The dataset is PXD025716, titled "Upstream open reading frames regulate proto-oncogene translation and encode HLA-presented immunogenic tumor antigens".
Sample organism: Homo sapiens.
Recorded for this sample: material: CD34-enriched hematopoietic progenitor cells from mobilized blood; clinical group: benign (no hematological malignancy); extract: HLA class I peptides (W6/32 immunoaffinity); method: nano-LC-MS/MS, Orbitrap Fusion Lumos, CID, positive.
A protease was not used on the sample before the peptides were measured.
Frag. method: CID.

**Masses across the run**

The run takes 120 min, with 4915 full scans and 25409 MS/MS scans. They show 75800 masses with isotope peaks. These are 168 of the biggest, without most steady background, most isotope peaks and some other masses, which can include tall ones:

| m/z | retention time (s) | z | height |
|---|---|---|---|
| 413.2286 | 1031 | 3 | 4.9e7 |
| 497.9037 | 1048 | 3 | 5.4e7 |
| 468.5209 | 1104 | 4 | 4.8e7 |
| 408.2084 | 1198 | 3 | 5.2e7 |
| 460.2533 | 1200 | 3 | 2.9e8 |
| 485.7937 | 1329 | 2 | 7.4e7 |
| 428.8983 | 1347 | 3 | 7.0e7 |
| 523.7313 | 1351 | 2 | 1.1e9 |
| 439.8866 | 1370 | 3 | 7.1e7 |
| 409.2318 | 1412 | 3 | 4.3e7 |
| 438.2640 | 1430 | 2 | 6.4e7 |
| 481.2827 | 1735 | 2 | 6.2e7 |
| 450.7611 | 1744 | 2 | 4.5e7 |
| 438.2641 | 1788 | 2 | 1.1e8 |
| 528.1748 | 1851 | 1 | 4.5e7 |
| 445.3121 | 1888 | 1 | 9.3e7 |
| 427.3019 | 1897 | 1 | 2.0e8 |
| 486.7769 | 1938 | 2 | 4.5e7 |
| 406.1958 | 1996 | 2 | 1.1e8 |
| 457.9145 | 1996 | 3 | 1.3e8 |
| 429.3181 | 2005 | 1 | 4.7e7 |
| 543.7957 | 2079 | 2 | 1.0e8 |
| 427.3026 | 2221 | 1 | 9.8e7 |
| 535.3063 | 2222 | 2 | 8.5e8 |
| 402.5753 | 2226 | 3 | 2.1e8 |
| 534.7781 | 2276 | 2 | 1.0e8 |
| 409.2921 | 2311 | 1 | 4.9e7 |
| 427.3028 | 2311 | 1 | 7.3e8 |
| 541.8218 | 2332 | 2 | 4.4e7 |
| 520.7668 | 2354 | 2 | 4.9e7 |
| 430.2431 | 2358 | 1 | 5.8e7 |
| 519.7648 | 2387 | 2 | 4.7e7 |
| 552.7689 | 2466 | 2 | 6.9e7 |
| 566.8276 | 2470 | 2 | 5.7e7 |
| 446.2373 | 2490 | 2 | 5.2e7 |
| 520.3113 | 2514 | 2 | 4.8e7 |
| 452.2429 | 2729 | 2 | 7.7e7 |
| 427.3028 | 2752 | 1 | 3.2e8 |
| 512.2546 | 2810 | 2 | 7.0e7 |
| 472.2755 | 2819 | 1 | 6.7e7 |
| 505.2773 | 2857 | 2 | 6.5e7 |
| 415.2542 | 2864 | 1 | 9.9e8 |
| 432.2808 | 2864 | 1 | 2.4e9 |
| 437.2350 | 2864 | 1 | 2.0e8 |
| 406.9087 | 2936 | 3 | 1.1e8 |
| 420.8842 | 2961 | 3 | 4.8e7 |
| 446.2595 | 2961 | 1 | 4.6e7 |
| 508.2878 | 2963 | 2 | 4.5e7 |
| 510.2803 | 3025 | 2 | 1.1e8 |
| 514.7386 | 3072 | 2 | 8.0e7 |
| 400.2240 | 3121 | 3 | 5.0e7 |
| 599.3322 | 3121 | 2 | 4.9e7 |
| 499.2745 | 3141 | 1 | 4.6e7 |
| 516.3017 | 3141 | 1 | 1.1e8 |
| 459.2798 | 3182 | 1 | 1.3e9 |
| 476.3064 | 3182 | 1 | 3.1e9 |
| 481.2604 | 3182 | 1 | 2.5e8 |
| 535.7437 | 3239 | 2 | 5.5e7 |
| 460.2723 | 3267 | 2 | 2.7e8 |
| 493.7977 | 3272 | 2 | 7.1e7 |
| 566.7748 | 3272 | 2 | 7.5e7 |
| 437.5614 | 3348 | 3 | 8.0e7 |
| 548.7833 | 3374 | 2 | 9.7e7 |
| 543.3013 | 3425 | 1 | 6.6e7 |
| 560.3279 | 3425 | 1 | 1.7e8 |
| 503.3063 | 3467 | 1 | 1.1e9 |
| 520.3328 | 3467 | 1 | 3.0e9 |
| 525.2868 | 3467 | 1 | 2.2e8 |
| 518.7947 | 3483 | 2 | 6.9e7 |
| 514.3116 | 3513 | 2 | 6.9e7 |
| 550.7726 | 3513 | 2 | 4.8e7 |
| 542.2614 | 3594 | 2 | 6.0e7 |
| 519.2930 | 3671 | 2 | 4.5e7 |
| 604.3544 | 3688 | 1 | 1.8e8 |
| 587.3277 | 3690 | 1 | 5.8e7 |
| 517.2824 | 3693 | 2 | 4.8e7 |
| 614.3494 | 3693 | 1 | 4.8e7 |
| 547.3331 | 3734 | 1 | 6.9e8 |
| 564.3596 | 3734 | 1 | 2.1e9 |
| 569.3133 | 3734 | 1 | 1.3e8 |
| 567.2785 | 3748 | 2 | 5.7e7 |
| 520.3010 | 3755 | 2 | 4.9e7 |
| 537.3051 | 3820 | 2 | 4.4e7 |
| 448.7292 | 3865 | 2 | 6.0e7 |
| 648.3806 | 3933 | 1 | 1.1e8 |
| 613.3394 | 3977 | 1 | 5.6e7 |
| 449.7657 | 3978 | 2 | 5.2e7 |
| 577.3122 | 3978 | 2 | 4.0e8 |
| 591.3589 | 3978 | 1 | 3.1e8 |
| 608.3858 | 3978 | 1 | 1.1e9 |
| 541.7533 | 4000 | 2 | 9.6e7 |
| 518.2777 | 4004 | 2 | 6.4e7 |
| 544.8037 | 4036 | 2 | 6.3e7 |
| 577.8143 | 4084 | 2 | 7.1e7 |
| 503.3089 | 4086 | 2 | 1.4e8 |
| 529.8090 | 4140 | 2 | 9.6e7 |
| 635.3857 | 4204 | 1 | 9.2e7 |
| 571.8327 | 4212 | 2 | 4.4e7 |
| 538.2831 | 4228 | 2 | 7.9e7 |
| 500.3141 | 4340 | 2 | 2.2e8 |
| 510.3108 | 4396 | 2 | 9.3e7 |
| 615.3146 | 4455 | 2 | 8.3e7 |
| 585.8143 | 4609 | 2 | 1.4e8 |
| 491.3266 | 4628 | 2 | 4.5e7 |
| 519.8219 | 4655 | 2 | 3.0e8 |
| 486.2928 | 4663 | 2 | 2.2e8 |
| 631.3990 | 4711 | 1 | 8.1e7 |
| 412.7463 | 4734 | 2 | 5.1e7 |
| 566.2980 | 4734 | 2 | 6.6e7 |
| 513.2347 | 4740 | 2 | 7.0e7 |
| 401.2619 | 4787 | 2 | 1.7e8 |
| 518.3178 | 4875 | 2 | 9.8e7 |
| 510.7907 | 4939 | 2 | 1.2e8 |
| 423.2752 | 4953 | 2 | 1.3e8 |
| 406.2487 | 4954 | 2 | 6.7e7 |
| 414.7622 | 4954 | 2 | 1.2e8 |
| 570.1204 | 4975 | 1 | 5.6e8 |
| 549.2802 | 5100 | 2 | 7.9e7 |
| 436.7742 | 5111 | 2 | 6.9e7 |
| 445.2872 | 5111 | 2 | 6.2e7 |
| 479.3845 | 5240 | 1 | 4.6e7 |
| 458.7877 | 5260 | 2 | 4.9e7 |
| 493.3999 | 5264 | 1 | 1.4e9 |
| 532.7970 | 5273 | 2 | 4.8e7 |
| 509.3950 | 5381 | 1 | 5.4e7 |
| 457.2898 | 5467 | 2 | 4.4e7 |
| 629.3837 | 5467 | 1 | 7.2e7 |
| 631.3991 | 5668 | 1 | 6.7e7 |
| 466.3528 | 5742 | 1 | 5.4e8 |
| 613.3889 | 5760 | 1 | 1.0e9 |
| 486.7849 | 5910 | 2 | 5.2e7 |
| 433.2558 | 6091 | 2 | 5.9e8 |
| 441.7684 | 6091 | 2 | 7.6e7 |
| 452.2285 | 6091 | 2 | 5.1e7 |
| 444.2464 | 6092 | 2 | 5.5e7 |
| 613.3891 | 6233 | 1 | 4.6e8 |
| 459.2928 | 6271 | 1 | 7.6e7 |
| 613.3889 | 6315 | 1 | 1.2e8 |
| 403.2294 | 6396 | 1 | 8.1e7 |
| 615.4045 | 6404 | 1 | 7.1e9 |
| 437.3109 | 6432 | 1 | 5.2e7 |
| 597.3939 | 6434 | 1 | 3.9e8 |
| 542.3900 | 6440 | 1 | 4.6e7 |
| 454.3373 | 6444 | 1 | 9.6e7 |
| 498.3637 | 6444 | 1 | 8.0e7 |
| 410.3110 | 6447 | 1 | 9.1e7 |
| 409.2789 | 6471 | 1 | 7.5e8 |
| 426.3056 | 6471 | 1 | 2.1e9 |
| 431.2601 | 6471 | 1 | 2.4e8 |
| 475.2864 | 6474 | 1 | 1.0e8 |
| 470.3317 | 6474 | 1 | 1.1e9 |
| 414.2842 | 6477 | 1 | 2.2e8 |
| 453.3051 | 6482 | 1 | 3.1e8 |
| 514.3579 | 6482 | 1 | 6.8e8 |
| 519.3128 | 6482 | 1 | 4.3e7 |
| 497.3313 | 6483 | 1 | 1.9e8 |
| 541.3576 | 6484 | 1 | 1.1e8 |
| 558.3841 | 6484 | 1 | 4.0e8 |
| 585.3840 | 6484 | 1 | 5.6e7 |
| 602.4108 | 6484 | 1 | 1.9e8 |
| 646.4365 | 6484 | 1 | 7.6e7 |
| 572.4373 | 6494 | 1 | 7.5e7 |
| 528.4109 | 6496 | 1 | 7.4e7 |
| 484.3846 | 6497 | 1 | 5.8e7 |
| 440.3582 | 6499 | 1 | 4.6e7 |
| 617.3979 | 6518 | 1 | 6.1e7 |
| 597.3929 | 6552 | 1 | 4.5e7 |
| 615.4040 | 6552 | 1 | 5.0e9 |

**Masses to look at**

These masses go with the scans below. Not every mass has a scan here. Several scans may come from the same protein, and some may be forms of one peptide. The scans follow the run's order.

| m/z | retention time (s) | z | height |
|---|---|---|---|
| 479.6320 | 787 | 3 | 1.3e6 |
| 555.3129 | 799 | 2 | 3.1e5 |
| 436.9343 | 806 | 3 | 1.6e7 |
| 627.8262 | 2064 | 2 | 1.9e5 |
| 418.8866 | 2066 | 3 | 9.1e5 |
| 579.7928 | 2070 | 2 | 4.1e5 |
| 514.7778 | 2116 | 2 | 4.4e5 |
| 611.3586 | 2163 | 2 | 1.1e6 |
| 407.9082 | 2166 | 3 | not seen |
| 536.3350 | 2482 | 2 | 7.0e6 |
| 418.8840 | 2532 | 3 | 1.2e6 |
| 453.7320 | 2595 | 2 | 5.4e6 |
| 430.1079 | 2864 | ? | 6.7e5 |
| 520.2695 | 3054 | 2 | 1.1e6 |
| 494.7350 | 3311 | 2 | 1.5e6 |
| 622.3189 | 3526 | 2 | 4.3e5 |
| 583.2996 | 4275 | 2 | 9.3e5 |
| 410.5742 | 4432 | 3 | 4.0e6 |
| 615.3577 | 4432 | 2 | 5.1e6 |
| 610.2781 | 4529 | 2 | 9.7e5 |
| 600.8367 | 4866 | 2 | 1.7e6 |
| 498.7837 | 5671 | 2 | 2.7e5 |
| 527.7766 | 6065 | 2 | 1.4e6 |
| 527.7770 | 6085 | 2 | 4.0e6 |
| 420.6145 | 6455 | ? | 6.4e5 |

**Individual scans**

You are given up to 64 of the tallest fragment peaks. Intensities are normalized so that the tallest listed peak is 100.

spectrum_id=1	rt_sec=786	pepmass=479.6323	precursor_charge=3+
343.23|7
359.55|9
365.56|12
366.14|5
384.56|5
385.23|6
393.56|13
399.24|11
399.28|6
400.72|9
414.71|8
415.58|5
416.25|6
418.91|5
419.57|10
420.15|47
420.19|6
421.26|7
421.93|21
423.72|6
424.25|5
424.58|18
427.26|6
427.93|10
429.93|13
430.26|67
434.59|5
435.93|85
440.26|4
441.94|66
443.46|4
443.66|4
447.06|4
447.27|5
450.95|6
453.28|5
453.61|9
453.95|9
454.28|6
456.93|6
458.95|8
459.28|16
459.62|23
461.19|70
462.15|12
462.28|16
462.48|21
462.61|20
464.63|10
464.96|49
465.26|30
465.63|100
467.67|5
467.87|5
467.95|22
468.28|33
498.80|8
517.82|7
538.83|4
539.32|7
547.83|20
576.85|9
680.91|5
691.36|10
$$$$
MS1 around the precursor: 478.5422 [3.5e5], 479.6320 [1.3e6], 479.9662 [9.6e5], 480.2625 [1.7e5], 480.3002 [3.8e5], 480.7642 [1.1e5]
Peptide candidates: {"KRRHWRRTKL": 0.90}
Protein: Large ribosomal subunit protein eL39 (RPL39, P62891) (or a close relative)
What each peak is: 430.26 [y6^2], 498.80 [y7^2], 576.85 [y8^2], 538.83 [b7^2], 343.23 [y3-H2O], 421.26 [y6-H2O^2]

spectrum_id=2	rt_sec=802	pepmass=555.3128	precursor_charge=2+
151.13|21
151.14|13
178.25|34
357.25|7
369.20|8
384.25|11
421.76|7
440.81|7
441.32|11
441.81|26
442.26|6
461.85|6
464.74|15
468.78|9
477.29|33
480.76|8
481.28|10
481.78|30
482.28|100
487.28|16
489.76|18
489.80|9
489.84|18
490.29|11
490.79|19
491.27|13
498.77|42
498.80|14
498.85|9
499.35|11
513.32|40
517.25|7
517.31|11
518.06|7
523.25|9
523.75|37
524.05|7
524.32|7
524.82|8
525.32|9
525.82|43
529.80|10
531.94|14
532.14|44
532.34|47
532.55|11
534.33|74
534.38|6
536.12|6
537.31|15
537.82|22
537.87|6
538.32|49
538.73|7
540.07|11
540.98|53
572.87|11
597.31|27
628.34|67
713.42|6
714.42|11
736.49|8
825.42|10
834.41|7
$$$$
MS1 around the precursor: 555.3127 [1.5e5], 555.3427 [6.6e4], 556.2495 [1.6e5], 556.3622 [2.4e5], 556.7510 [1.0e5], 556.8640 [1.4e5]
Peptide candidates: {"KRIDDGHRL": 0.99}
Protein: Protein kinase C and casein kinase substrate in neurons protein 2 (PACSIN2, Q9UNF0) (or a close relative)
What each peak is: 482.28 [y4], 597.31 [y5], 825.42 [y7], 491.27 [y8^2], 513.32 [b4], 628.34 [b5], 489.76 [b8^2], 480.76 [b8-H2O^2]

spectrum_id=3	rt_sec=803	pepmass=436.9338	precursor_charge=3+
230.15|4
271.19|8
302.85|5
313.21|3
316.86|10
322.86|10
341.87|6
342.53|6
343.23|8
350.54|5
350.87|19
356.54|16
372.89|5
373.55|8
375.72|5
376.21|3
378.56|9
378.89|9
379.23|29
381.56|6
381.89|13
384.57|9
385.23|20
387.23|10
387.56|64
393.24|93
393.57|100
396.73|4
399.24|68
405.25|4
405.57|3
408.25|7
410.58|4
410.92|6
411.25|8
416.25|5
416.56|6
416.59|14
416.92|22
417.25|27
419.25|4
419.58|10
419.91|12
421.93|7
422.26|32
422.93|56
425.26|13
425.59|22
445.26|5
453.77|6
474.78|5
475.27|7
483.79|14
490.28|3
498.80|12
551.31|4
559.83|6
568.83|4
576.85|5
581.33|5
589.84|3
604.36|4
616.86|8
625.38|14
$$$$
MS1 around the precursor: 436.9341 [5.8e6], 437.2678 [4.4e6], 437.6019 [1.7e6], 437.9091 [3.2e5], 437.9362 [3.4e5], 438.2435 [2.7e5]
Compared with scan 1, this peptide measures about 128.10 Da lighter. The peaks in common include that scan's y7^2 and y8^2. Shifted by that mass, divided by the ion's charge: that scan's b7^2 to 474.78 (b6^2 here).
Peptide candidates: {"RRHWRRTKL": 0.90}
Protein: Large ribosomal subunit protein eL39 (RPL39, P62891) (or a close relative)
What each peak is: 498.80 [y7^2], 576.85 [y8^2], 313.21 [b2], 396.73 [b5^2], 474.78 [b6^2], 343.23 [y3-H2O], 490.28 [y7-NH3^2]

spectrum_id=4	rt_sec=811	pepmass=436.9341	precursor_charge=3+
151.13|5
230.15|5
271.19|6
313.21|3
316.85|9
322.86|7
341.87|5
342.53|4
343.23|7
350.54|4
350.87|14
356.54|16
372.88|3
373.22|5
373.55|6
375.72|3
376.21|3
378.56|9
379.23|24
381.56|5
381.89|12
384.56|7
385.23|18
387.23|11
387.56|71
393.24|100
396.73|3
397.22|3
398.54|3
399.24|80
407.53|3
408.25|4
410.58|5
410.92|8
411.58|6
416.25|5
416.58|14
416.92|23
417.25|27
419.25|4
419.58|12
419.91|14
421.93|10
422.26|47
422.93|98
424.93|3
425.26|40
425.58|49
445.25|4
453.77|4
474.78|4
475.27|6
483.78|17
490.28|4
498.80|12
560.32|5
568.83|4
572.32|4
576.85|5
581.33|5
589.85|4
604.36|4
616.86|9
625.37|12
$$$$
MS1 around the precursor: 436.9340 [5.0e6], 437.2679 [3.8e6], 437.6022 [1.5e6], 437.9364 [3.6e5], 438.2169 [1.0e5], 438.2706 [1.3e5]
The same precursor as scan 3 and at about the same time. Shared peaks include scan 3's b2, b5^2, b6^2, y7^2 and y8^2.
Peptide candidates: {"RRHWRRTKL": 0.90}
Protein: Large ribosomal subunit protein eL39 (RPL39, P62891) (or a close relative)
What each peak is: 498.80 [y7^2], 576.85 [y8^2], 313.21 [b2], 396.73 [b5^2], 474.78 [b6^2], 343.23 [y3-H2O], 490.28 [y7-NH3^2]

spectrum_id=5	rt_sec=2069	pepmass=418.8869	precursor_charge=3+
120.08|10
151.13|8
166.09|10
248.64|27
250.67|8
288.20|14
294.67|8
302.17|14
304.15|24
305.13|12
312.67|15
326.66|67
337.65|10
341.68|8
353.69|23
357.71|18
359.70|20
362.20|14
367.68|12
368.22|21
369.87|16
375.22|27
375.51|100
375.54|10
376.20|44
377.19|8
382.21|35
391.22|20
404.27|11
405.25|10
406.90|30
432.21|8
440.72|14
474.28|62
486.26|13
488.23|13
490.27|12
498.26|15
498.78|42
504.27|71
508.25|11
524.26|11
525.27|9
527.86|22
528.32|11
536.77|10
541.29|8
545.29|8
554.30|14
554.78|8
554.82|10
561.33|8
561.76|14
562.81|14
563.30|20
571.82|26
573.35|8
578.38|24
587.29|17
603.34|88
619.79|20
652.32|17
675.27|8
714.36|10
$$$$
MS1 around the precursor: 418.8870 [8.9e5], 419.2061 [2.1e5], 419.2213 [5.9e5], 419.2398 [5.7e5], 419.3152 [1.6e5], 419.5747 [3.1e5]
Peptide candidates: {"GRYFQVEVEK": 0.99}
Protein: Serine protease FAM111A (FAM111A, Q96PZ2)
What each peak is: 375.22 [y3], 504.27 [y4], 603.34 [y5], 302.17 [y5^2], 377.19 [b3], 524.26 [b4], 652.32 [b5], 326.66 [b5^2], 376.20 [b6^2], 440.72 [b7^2], 554.78 [b9^2], 486.26 [y4-H2O], 714.36 [y6-NH3], 367.68 [b6-NH3^2], 432.21 [b7-NH3^2], 120.08 [imm. F]

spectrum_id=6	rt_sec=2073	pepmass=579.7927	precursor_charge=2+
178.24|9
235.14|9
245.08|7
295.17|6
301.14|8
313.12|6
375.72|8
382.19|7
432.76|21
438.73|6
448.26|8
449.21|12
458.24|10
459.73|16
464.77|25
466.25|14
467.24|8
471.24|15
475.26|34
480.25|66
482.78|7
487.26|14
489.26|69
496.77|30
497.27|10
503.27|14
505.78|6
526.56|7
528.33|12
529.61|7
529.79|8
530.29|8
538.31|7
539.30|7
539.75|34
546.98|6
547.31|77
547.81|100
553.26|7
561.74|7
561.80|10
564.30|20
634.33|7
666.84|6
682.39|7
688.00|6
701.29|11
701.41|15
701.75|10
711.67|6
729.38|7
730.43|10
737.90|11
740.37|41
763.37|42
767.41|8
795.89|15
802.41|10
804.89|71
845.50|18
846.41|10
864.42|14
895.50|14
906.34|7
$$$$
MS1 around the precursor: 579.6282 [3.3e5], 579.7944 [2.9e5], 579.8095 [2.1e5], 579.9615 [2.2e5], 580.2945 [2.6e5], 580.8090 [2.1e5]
Peptide candidates: {"SRKDFETLY": 0.99}
Protein: Dachshund homolog 1 (DACH1, Q9UI36)
What each peak is: 295.17 [y2], 487.26 [b4], 634.33 [b5], 763.37 [b6], 382.19 [b6^2], 864.42 [b7], 489.26 [b8^2], 846.41 [b7-H2O], 480.25 [b8-H2O^2]

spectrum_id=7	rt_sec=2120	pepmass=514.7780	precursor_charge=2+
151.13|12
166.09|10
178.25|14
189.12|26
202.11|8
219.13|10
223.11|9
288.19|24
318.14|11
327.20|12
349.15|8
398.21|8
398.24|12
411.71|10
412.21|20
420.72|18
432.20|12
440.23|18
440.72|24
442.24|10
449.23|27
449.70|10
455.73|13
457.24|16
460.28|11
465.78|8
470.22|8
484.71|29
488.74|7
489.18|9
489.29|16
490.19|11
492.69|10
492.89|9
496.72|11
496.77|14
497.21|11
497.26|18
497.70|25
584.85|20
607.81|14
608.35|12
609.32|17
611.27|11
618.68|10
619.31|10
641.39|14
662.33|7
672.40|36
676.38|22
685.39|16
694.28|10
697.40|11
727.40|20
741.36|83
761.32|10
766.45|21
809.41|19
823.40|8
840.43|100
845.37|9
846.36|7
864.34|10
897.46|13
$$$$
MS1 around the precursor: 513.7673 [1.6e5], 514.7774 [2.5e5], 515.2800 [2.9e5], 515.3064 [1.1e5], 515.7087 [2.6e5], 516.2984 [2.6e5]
Peptide candidates: {"GRLDNGQVGL": 0.90}
Protein: Protein kinase C and casein kinase substrate in neurons protein 2 (PACSIN2, Q9UNF0)
What each peak is: 189.12 [y2], 288.19 [y3], 442.24 [b4], 741.36 [b7], 840.43 [b8], 420.72 [b8^2], 897.46 [b9], 449.23 [b9^2], 398.24 [y4-H2O], 823.40 [b8-NH3], 411.71 [b8-H2O^2], 412.21 [b8-NH3^2], 440.23 [b9-H2O^2], 440.72 [b9-NH3^2]

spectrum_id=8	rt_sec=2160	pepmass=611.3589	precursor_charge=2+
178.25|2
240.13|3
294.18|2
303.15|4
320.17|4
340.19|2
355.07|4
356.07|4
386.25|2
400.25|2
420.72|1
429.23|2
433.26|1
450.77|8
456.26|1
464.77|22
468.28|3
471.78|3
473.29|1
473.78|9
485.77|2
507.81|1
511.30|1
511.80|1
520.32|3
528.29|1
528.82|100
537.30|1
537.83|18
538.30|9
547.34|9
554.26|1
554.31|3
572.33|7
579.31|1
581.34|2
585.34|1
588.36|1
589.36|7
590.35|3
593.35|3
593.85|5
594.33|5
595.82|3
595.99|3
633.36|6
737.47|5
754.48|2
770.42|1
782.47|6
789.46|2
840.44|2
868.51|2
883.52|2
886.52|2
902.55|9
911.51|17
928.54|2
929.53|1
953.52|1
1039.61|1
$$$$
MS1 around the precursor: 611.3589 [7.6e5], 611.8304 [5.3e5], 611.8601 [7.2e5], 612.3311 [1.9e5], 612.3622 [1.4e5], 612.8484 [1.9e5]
Peptide candidates: {"YRLRPLEKF": 0.99}
Protein: Ral-GDS-related protein (RGL4, Q8IZJ4)
What each peak is: 294.18 [y2], 633.36 [y5], 789.46 [y6], 902.55 [y7], 320.17 [b2], 433.26 [b3], 589.36 [b4], 400.25 [b6^2], 928.54 [b7], 464.77 [b7^2], 528.82 [b8^2], 303.15 [b2-NH3], 572.33 [b4-NH3], 782.47 [b6-NH3], 911.51 [b7-NH3], 456.26 [b7-NH3^2], 1039.61 [b8-NH3], 340.19 [int PLE], 468.28 [int PLEK]

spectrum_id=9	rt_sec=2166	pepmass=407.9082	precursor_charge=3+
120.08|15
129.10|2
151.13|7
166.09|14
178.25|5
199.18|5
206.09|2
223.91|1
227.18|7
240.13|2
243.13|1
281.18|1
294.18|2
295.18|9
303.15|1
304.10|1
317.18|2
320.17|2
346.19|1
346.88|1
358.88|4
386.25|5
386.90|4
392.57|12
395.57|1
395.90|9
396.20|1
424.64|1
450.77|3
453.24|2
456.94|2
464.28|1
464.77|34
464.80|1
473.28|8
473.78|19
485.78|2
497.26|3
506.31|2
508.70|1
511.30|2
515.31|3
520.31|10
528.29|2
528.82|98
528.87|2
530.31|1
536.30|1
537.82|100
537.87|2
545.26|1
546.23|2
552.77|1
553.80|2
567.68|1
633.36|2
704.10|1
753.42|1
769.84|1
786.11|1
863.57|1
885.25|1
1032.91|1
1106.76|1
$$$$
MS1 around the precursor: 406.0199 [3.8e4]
The same neutral mass as scan 8, at another charge and at about the same time. Recurring here: that scan's b2, b7^2, b8^2, y2 and y5.
Peptide candidates: {"YRLRPLEKF": 0.99}
Protein: Ral-GDS-related protein (RGL4, Q8IZJ4)
What each peak is: 166.09 [y1], 294.18 [y2], 633.36 [y5], 317.18 [y5^2], 320.17 [b2], 295.18 [b4^2], 464.77 [b7^2], 528.82 [b8^2], 303.15 [b2-NH3], 520.31 [b8-NH3^2], 243.13 [int LE], 120.08 [imm. F]

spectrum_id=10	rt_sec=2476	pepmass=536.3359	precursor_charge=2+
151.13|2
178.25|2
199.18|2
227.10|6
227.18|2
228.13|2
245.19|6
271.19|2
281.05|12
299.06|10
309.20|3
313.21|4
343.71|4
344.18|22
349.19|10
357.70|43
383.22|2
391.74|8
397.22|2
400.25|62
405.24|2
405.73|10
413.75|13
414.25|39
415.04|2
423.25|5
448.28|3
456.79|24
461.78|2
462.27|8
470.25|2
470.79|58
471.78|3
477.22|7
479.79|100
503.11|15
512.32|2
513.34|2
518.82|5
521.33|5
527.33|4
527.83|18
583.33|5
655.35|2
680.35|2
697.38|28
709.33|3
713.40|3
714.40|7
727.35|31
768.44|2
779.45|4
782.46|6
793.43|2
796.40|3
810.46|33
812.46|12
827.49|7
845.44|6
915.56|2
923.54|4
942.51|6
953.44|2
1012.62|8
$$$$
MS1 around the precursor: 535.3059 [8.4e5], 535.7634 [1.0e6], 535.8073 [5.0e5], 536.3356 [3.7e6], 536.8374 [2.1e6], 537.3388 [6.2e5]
Peptide candidates: {"RRSSINILL": 0.99}
Protein: Ral GTPase-activating protein subunit beta (RALGAPB, Q86X10)
What each peak is: 245.19 [y2], 915.56 [y8], 313.21 [b2], 714.40 [b6], 357.70 [b6^2], 827.49 [b7], 414.25 [b7^2], 470.79 [b8^2], 227.18 [y2-H2O], 470.25 [b4-NH3], 583.33 [b5-NH3], 697.38 [b6-NH3], 349.19 [b6-NH3^2], 810.46 [b7-NH3], 405.24 [b7-H2O^2], 405.73 [b7-NH3^2], 923.54 [b8-NH3], 461.78 [b8-H2O^2], 462.27 [b8-NH3^2], 527.33 [prec-H2O^2], 527.83 [prec-NH3^2], 228.13 [int IN]

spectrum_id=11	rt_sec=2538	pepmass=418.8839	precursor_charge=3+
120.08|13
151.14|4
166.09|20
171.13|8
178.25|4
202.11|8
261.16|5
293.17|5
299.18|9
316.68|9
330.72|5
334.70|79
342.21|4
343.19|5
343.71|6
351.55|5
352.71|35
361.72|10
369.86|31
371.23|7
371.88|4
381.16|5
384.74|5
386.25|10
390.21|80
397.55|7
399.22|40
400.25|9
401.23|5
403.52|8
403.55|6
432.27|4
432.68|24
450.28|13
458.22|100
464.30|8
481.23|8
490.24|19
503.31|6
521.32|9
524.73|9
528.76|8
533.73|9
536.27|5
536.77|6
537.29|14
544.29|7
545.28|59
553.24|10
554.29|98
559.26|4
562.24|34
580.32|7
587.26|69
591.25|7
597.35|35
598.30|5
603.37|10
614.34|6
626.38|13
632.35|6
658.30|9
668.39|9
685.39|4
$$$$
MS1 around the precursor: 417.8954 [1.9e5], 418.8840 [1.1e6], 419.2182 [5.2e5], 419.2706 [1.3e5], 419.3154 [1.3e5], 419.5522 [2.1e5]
Peptide candidates: {"RWDEAFRKF": 0.99}
Protein: DNA repair nuclease/redox regulator APEX1 (APEX1, P27695)
What each peak is: 166.09 [y1], 450.28 [y3], 597.35 [y4], 299.18 [y4^2], 668.39 [y5], 334.70 [y5^2], 399.22 [y6^2], 343.19 [b2], 458.22 [b3], 587.26 [b4], 658.30 [b5], 481.23 [b7^2], 545.28 [b8^2], 432.27 [y3-H2O], 580.32 [y4-NH3], 390.21 [y6-H2O^2], 536.27 [b8-H2O^2], 536.77 [b8-NH3^2], 559.26 [a4], 503.31 [int AFRK], 120.08 [imm. F]

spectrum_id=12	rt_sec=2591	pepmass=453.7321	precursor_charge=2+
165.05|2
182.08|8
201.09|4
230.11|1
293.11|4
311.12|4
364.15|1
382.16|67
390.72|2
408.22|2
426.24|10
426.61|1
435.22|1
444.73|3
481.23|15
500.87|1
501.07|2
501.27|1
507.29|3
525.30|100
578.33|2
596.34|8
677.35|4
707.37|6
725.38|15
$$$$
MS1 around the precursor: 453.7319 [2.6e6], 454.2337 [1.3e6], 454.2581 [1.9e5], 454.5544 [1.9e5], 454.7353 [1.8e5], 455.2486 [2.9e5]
Peptide candidates: {"AASPVVAEY": 0.99}
Protein: Lck-interacting transmembrane adapter 1 (LIME1, Q9H400)
What each peak is: 182.08 [y1], 311.12 [y2], 382.16 [y3], 481.23 [y4], 677.35 [y6], 230.11 [b3], 426.24 [b5], 525.30 [b6], 596.34 [b7], 725.38 [b8], 293.11 [y2-H2O], 364.15 [y3-H2O], 408.22 [b5-H2O], 507.29 [b6-H2O], 578.33 [b7-H2O], 707.37 [b8-H2O], 444.73 [prec-H2O^2], 201.09 [int AE]

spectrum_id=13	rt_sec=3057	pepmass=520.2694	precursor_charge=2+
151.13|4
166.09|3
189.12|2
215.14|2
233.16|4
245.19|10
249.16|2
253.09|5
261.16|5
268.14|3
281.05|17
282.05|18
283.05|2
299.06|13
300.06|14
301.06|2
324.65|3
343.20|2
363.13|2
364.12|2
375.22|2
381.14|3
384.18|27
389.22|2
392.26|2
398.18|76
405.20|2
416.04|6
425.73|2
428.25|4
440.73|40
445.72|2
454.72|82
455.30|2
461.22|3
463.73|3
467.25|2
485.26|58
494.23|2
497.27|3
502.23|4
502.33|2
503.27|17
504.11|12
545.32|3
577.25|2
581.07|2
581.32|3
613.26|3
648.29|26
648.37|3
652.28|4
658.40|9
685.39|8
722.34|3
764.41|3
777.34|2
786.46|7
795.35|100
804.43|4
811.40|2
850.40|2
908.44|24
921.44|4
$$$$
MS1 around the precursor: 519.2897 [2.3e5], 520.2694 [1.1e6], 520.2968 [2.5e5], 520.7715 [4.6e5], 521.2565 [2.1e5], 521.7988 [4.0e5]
Peptide candidates: {"(pyro)-QRHDGAFLI": 0.99}
Protein: Growth factor receptor-bound protein 2 (GRB2, P62993)
What each peak is: 245.19 [y2], 392.26 [y3], 268.14 [b2], 405.20 [b3], 577.25 [b5], 648.29 [b6], 324.65 [b6^2], 795.35 [b7], 398.18 [b7^2], 908.44 [b8], 454.72 [b8^2], 777.34 [b7-H2O], 445.72 [b8-H2O^2], 233.16 [int FL-CO], 261.16 [int FL], 389.22 [int GAFL]

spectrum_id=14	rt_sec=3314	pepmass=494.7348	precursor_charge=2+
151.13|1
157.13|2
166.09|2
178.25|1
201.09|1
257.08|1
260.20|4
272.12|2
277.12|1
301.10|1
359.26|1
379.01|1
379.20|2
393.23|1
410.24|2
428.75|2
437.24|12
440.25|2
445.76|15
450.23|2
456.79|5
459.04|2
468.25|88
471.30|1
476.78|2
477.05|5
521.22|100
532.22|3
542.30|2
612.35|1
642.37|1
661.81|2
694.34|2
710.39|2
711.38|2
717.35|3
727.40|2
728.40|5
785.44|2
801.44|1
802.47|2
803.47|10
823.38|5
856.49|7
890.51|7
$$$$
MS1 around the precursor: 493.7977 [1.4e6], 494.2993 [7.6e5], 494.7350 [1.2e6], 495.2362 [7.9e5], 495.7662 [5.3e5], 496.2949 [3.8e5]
Peptide candidates: {"AEAPVPEEF": 0.99}
Protein: Sesquipedalian-2 (PHETA2, Q6ICB4)
What each peak is: 166.09 [y1], 521.22 [y4], 717.35 [y6], 201.09 [b2], 272.12 [b3], 468.25 [b5], 694.34 [b7], 823.38 [b8], 277.12 [y2-H2O], 450.23 [b5-H2O], 440.25 [a5]

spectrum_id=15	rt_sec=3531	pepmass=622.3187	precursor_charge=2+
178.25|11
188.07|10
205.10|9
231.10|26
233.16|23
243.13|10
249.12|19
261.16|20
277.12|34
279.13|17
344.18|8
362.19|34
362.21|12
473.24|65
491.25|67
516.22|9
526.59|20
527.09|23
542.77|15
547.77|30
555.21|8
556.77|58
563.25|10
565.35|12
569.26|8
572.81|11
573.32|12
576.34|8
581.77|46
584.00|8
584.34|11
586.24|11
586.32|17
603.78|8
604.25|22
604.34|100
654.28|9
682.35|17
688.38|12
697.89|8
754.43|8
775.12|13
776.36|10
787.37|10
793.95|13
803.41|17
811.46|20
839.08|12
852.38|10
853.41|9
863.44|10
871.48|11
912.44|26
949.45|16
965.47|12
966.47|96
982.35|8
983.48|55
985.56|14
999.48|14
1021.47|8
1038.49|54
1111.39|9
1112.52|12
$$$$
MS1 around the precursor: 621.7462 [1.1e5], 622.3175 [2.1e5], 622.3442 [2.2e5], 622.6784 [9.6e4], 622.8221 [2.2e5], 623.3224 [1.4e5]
Peptide candidates: {"FLATEGDHLQL": 0.90}
Protein: Palmitoyl-protein thioesterase 1 (PPT1, P50897)
What each peak is: 682.35 [y6], 912.44 [y8], 983.48 [y9], 261.16 [b2], 556.77 [b10^2], 243.13 [y2-NH3], 965.47 [y9-H2O], 966.47 [b9-H2O], 547.77 [b10-H2O^2], 233.16 [a2]

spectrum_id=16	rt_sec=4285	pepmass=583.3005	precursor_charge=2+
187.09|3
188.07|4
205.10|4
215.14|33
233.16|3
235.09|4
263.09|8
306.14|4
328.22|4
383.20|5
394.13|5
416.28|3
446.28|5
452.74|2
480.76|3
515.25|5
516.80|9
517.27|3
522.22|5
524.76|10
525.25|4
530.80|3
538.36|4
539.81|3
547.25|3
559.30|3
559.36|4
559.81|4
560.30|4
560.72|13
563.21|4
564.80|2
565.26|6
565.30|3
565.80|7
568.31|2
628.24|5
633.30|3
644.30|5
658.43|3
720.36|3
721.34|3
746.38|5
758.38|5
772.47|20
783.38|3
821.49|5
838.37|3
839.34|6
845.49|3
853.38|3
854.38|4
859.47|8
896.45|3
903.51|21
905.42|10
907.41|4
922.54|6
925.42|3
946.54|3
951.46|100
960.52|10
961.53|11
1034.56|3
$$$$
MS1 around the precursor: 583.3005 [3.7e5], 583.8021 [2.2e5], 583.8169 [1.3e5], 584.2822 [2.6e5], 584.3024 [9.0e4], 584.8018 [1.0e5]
Peptide candidates: {"MMMPHPLIPV": 0.65, "MMMPHPLLPV": 0.35}
I/L variants: identical fragment masses.
Protein: Dachshund homolog 1 (DACH1, Q9UI36) (or a close relative)
What each peak is (first sequence): 215.14 [y2], 328.22 [y3], 538.36 [y5], 772.47 [y7], 903.51 [y8], 1034.56 [y9], 263.09 [b2], 394.13 [b3], 628.24 [b5], 951.46 [b8], 524.76 [b9^2], 235.09 [a2]

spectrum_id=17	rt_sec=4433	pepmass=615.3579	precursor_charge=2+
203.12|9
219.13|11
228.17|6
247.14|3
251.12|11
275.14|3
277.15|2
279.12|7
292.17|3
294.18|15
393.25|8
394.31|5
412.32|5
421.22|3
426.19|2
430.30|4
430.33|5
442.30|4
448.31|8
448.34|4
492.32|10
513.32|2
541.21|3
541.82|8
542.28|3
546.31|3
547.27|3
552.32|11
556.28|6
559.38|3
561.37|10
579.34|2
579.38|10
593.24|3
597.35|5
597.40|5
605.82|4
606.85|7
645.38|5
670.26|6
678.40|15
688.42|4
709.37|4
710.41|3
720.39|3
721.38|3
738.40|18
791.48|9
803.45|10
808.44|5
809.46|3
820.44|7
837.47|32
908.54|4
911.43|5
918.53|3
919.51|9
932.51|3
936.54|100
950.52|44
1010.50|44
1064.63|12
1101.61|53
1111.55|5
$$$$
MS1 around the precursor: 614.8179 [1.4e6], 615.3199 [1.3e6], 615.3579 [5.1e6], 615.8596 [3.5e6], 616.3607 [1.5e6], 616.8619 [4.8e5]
Peptide candidates: {"KYFLWVVKF": 0.99}
Protein: Growth factor receptor-bound protein 2 (GRB2, P62993)
What each peak is: 294.18 [y2], 393.25 [y3], 492.32 [y4], 678.40 [y5], 791.48 [y6], 1101.61 [y8], 292.17 [b2], 552.32 [b4], 738.40 [b5], 837.47 [b6], 936.54 [b7], 1064.63 [b8], 277.15 [y2-NH3], 275.14 [b2-NH3], 421.22 [b3-H2O], 720.39 [b5-H2O], 721.38 [b5-NH3], 820.44 [b6-NH3], 918.53 [b7-H2O], 919.51 [b7-NH3], 710.41 [a5], 908.54 [a7], 606.85 [prec-NH3^2], 228.17 [int VK], 513.32 [int WVVK], 546.31 [int FLWV]
Probably co-isolated: FMFDEKLVTV [z=2] - 219.13 [y2], 279.12 [b2], 426.19 [b3], 541.21 [b4], 559.38 [y5], 670.26 [b5], 688.42 [y6], 803.45 [y7], 911.43 [b7], 950.52 [y8], 1010.50 [b8], 1111.55 [b9]

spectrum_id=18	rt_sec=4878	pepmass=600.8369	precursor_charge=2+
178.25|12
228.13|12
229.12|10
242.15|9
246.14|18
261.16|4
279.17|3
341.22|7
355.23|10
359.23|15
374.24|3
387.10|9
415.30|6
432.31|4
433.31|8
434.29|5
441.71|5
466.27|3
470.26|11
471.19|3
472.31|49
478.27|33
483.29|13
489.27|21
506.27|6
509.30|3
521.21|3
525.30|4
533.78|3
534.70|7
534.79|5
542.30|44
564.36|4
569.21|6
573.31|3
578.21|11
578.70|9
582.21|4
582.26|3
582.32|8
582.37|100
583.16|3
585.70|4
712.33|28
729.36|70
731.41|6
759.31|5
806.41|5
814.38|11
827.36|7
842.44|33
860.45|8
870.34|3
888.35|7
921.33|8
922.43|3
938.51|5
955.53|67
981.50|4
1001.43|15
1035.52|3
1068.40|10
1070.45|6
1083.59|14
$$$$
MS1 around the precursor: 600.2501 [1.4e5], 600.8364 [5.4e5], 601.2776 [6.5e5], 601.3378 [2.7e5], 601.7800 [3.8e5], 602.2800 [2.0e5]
Peptide candidates: {"VLQEMQLLQV": 0.99}
Protein: Ral-GDS-related protein (RGL4, Q8IZJ4)
What each peak is: 246.14 [y2], 359.23 [y3], 472.31 [y4], 731.41 [y6], 860.45 [y7], 341.22 [b3], 470.26 [b4], 729.36 [b6], 842.44 [b7], 955.53 [b8], 1083.59 [b9], 228.13 [y2-H2O], 229.12 [y2-NH3], 712.33 [b6-NH3], 938.51 [b8-NH3], 242.15 [int LQ], 355.23 [int QLL], 483.29 [int QLLQ]

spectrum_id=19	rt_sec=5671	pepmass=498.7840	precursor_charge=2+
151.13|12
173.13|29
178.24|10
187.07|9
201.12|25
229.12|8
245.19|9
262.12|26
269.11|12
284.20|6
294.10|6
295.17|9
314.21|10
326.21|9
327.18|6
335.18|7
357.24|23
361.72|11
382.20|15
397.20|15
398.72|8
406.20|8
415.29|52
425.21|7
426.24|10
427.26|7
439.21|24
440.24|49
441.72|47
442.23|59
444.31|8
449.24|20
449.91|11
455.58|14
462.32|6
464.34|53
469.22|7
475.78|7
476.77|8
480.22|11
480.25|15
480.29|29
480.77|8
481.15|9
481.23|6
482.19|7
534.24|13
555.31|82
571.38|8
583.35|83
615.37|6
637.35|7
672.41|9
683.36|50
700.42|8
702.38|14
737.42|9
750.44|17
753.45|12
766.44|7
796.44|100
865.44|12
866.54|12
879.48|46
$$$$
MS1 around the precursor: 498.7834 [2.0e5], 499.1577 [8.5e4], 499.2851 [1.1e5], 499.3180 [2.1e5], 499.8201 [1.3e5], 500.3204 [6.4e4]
Peptide candidates: {"LSLSTLYSL": 0.85, "other": 0.15}
Protein: RING finger protein unkempt homolog (UNK, Q9C0B0)
What each peak is: 382.20 [y3], 683.36 [y6], 796.44 [y7], 201.12 [b2], 314.21 [b3], 615.37 [b6], 173.13 [a2]
Probably co-isolated: ALIEGVGILL [z=2] - 245.19 [y2], 415.29 [y4], 571.38 [y6], 583.35 [b6], 700.42 [y7], 753.45 [b8]

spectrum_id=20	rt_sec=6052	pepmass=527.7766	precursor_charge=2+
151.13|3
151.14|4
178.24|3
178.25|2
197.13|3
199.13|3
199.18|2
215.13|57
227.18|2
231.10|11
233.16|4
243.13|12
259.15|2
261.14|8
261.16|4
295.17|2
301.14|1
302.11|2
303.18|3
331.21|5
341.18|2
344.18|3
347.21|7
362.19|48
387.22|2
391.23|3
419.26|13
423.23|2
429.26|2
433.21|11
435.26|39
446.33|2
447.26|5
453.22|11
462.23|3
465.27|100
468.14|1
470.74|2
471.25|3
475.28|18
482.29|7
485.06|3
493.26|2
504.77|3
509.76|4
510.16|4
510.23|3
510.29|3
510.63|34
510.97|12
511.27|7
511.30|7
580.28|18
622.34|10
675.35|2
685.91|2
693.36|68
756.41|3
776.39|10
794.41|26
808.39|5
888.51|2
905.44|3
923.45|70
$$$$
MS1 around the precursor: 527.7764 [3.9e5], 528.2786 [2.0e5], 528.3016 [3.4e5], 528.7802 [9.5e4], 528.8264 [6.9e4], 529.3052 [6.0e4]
Peptide candidates: {"FLGDFLTEL": 0.99}
Protein: Ral-GDS-related protein (RGL4, Q8IZJ4)
What each peak is: 261.14 [y2], 362.19 [y3], 475.28 [y4], 622.34 [y5], 261.16 [b2], 433.21 [b4], 580.28 [b5], 693.36 [b6], 794.41 [b7], 923.45 [b8], 243.13 [y2-H2O], 344.18 [y3-H2O], 675.35 [b6-H2O], 905.44 [b8-H2O], 233.16 [a2], 231.10 [int TE]

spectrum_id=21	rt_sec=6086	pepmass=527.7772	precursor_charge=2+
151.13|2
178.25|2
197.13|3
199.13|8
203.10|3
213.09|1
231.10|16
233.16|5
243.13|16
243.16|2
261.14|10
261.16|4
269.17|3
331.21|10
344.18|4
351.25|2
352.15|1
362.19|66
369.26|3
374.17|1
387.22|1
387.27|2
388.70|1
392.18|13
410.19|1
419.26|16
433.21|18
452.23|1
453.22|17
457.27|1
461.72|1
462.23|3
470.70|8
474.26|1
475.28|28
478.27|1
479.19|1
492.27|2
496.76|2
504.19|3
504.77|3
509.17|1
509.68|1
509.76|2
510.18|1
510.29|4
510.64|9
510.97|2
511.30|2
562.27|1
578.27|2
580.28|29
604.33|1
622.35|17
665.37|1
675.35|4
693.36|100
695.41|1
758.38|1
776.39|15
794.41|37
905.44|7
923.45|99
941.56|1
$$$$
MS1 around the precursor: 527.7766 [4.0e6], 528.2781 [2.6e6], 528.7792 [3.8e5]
The same precursor as scan 20. Recurring here: that scan's b5, b6, b7, b8, y2, y3, y4 and y5.
Peptide candidates: {"FLGDFLTEL": 0.99}
Protein: Ral-GDS-related protein (RGL4, Q8IZJ4)
What each peak is: 261.14 [y2], 362.19 [y3], 475.28 [y4], 622.35 [y5], 261.16 [b2], 433.21 [b4], 580.28 [b5], 693.36 [b6], 794.41 [b7], 923.45 [b8], 243.13 [y2-H2O], 344.18 [y3-H2O], 457.27 [y4-H2O], 604.33 [y5-H2O], 562.27 [b5-H2O], 675.35 [b6-H2O], 776.39 [b7-H2O], 905.44 [b8-H2O], 233.16 [a2], 665.37 [a6], 203.10 [int TE-CO], 213.09 [int TE-H2O], 231.10 [int TE]

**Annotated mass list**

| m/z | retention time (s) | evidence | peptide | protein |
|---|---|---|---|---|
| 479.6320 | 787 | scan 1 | KRRHWRRTKL | RPL39 (or a close relative) |
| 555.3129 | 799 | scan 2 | KRIDDGHRL | PACSIN2 (or a close relative) |
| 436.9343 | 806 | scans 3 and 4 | RRHWRRTKL | RPL39 (or a close relative) |
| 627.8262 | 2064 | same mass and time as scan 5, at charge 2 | GRYFQVEVEK | FAM111A |
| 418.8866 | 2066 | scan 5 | GRYFQVEVEK | FAM111A |
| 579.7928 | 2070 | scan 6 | SRKDFETLY | DACH1 |
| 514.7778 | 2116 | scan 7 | GRLDNGQVGL | PACSIN2 |
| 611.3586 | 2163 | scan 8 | YRLRPLEKF | RGL4 |
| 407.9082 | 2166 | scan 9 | YRLRPLEKF | RGL4 |
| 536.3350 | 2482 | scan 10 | RRSSINILL | RALGAPB |
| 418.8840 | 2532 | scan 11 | RWDEAFRKF | APEX1 |
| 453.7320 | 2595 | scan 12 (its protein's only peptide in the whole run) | AASPVVAEY | LIME1 (rests on one peptide) |
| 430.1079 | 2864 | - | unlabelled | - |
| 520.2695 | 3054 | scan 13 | (pyro)-QRHDGAFLI | GRB2 |
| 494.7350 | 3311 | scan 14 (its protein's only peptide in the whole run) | AEAPVPEEF | PHETA2 (rests on one peptide) |
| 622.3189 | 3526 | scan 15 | FLATEGDHLQL | PPT1 |
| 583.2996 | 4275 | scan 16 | MMMPHPLIPV (I or L uncertain) | DACH1 (or a close relative) |
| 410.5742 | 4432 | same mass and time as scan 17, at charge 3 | KYFLWVVKF | GRB2 |
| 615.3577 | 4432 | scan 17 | KYFLWVVKF | GRB2 |
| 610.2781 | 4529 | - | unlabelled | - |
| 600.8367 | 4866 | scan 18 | VLQEMQLLQV | RGL4 |
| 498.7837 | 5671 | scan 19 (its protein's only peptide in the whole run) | LSLSTLYSL | UNK (rests on one peptide) |
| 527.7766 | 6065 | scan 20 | FLGDFLTEL | RGL4 |
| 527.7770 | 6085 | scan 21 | FLGDFLTEL | RGL4 |
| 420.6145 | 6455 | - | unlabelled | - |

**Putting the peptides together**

- Scans 1, 3 and 4: 2 peptides of Large ribosomal subunit protein eL39 (RPL39, P62891). These scans cover residues 40-49 of its 51 residues. Each could also come from a close relative.
- Scans 2 and 7: 2 peptides of Protein kinase C and casein kinase substrate in neurons protein 2 (PACSIN2, Q9UNF0). These scans cover residues 29-37 and 467-476 of its 486 residues. 1 of the peptides could also come from a close relative.
- Scans 6 and 16: 2 peptides of Dachshund homolog 1 (DACH1, Q9UI36). These scans cover residues 268-276 and 434-443 of its 758 residues. 1 of the peptides could also come from a close relative.
- Scans 8, 9, 18, 20 and 21: 3 peptides of Ral-GDS-related protein (RGL4, Q8IZJ4). These scans cover residues 392-400, 424-433 and 438-446 of its 473 residues.
- Scans 13 and 17: 2 peptides of Growth factor receptor-bound protein 2 (GRB2, P62993). These scans cover residues 77-85 and 117-125 of its 217 residues.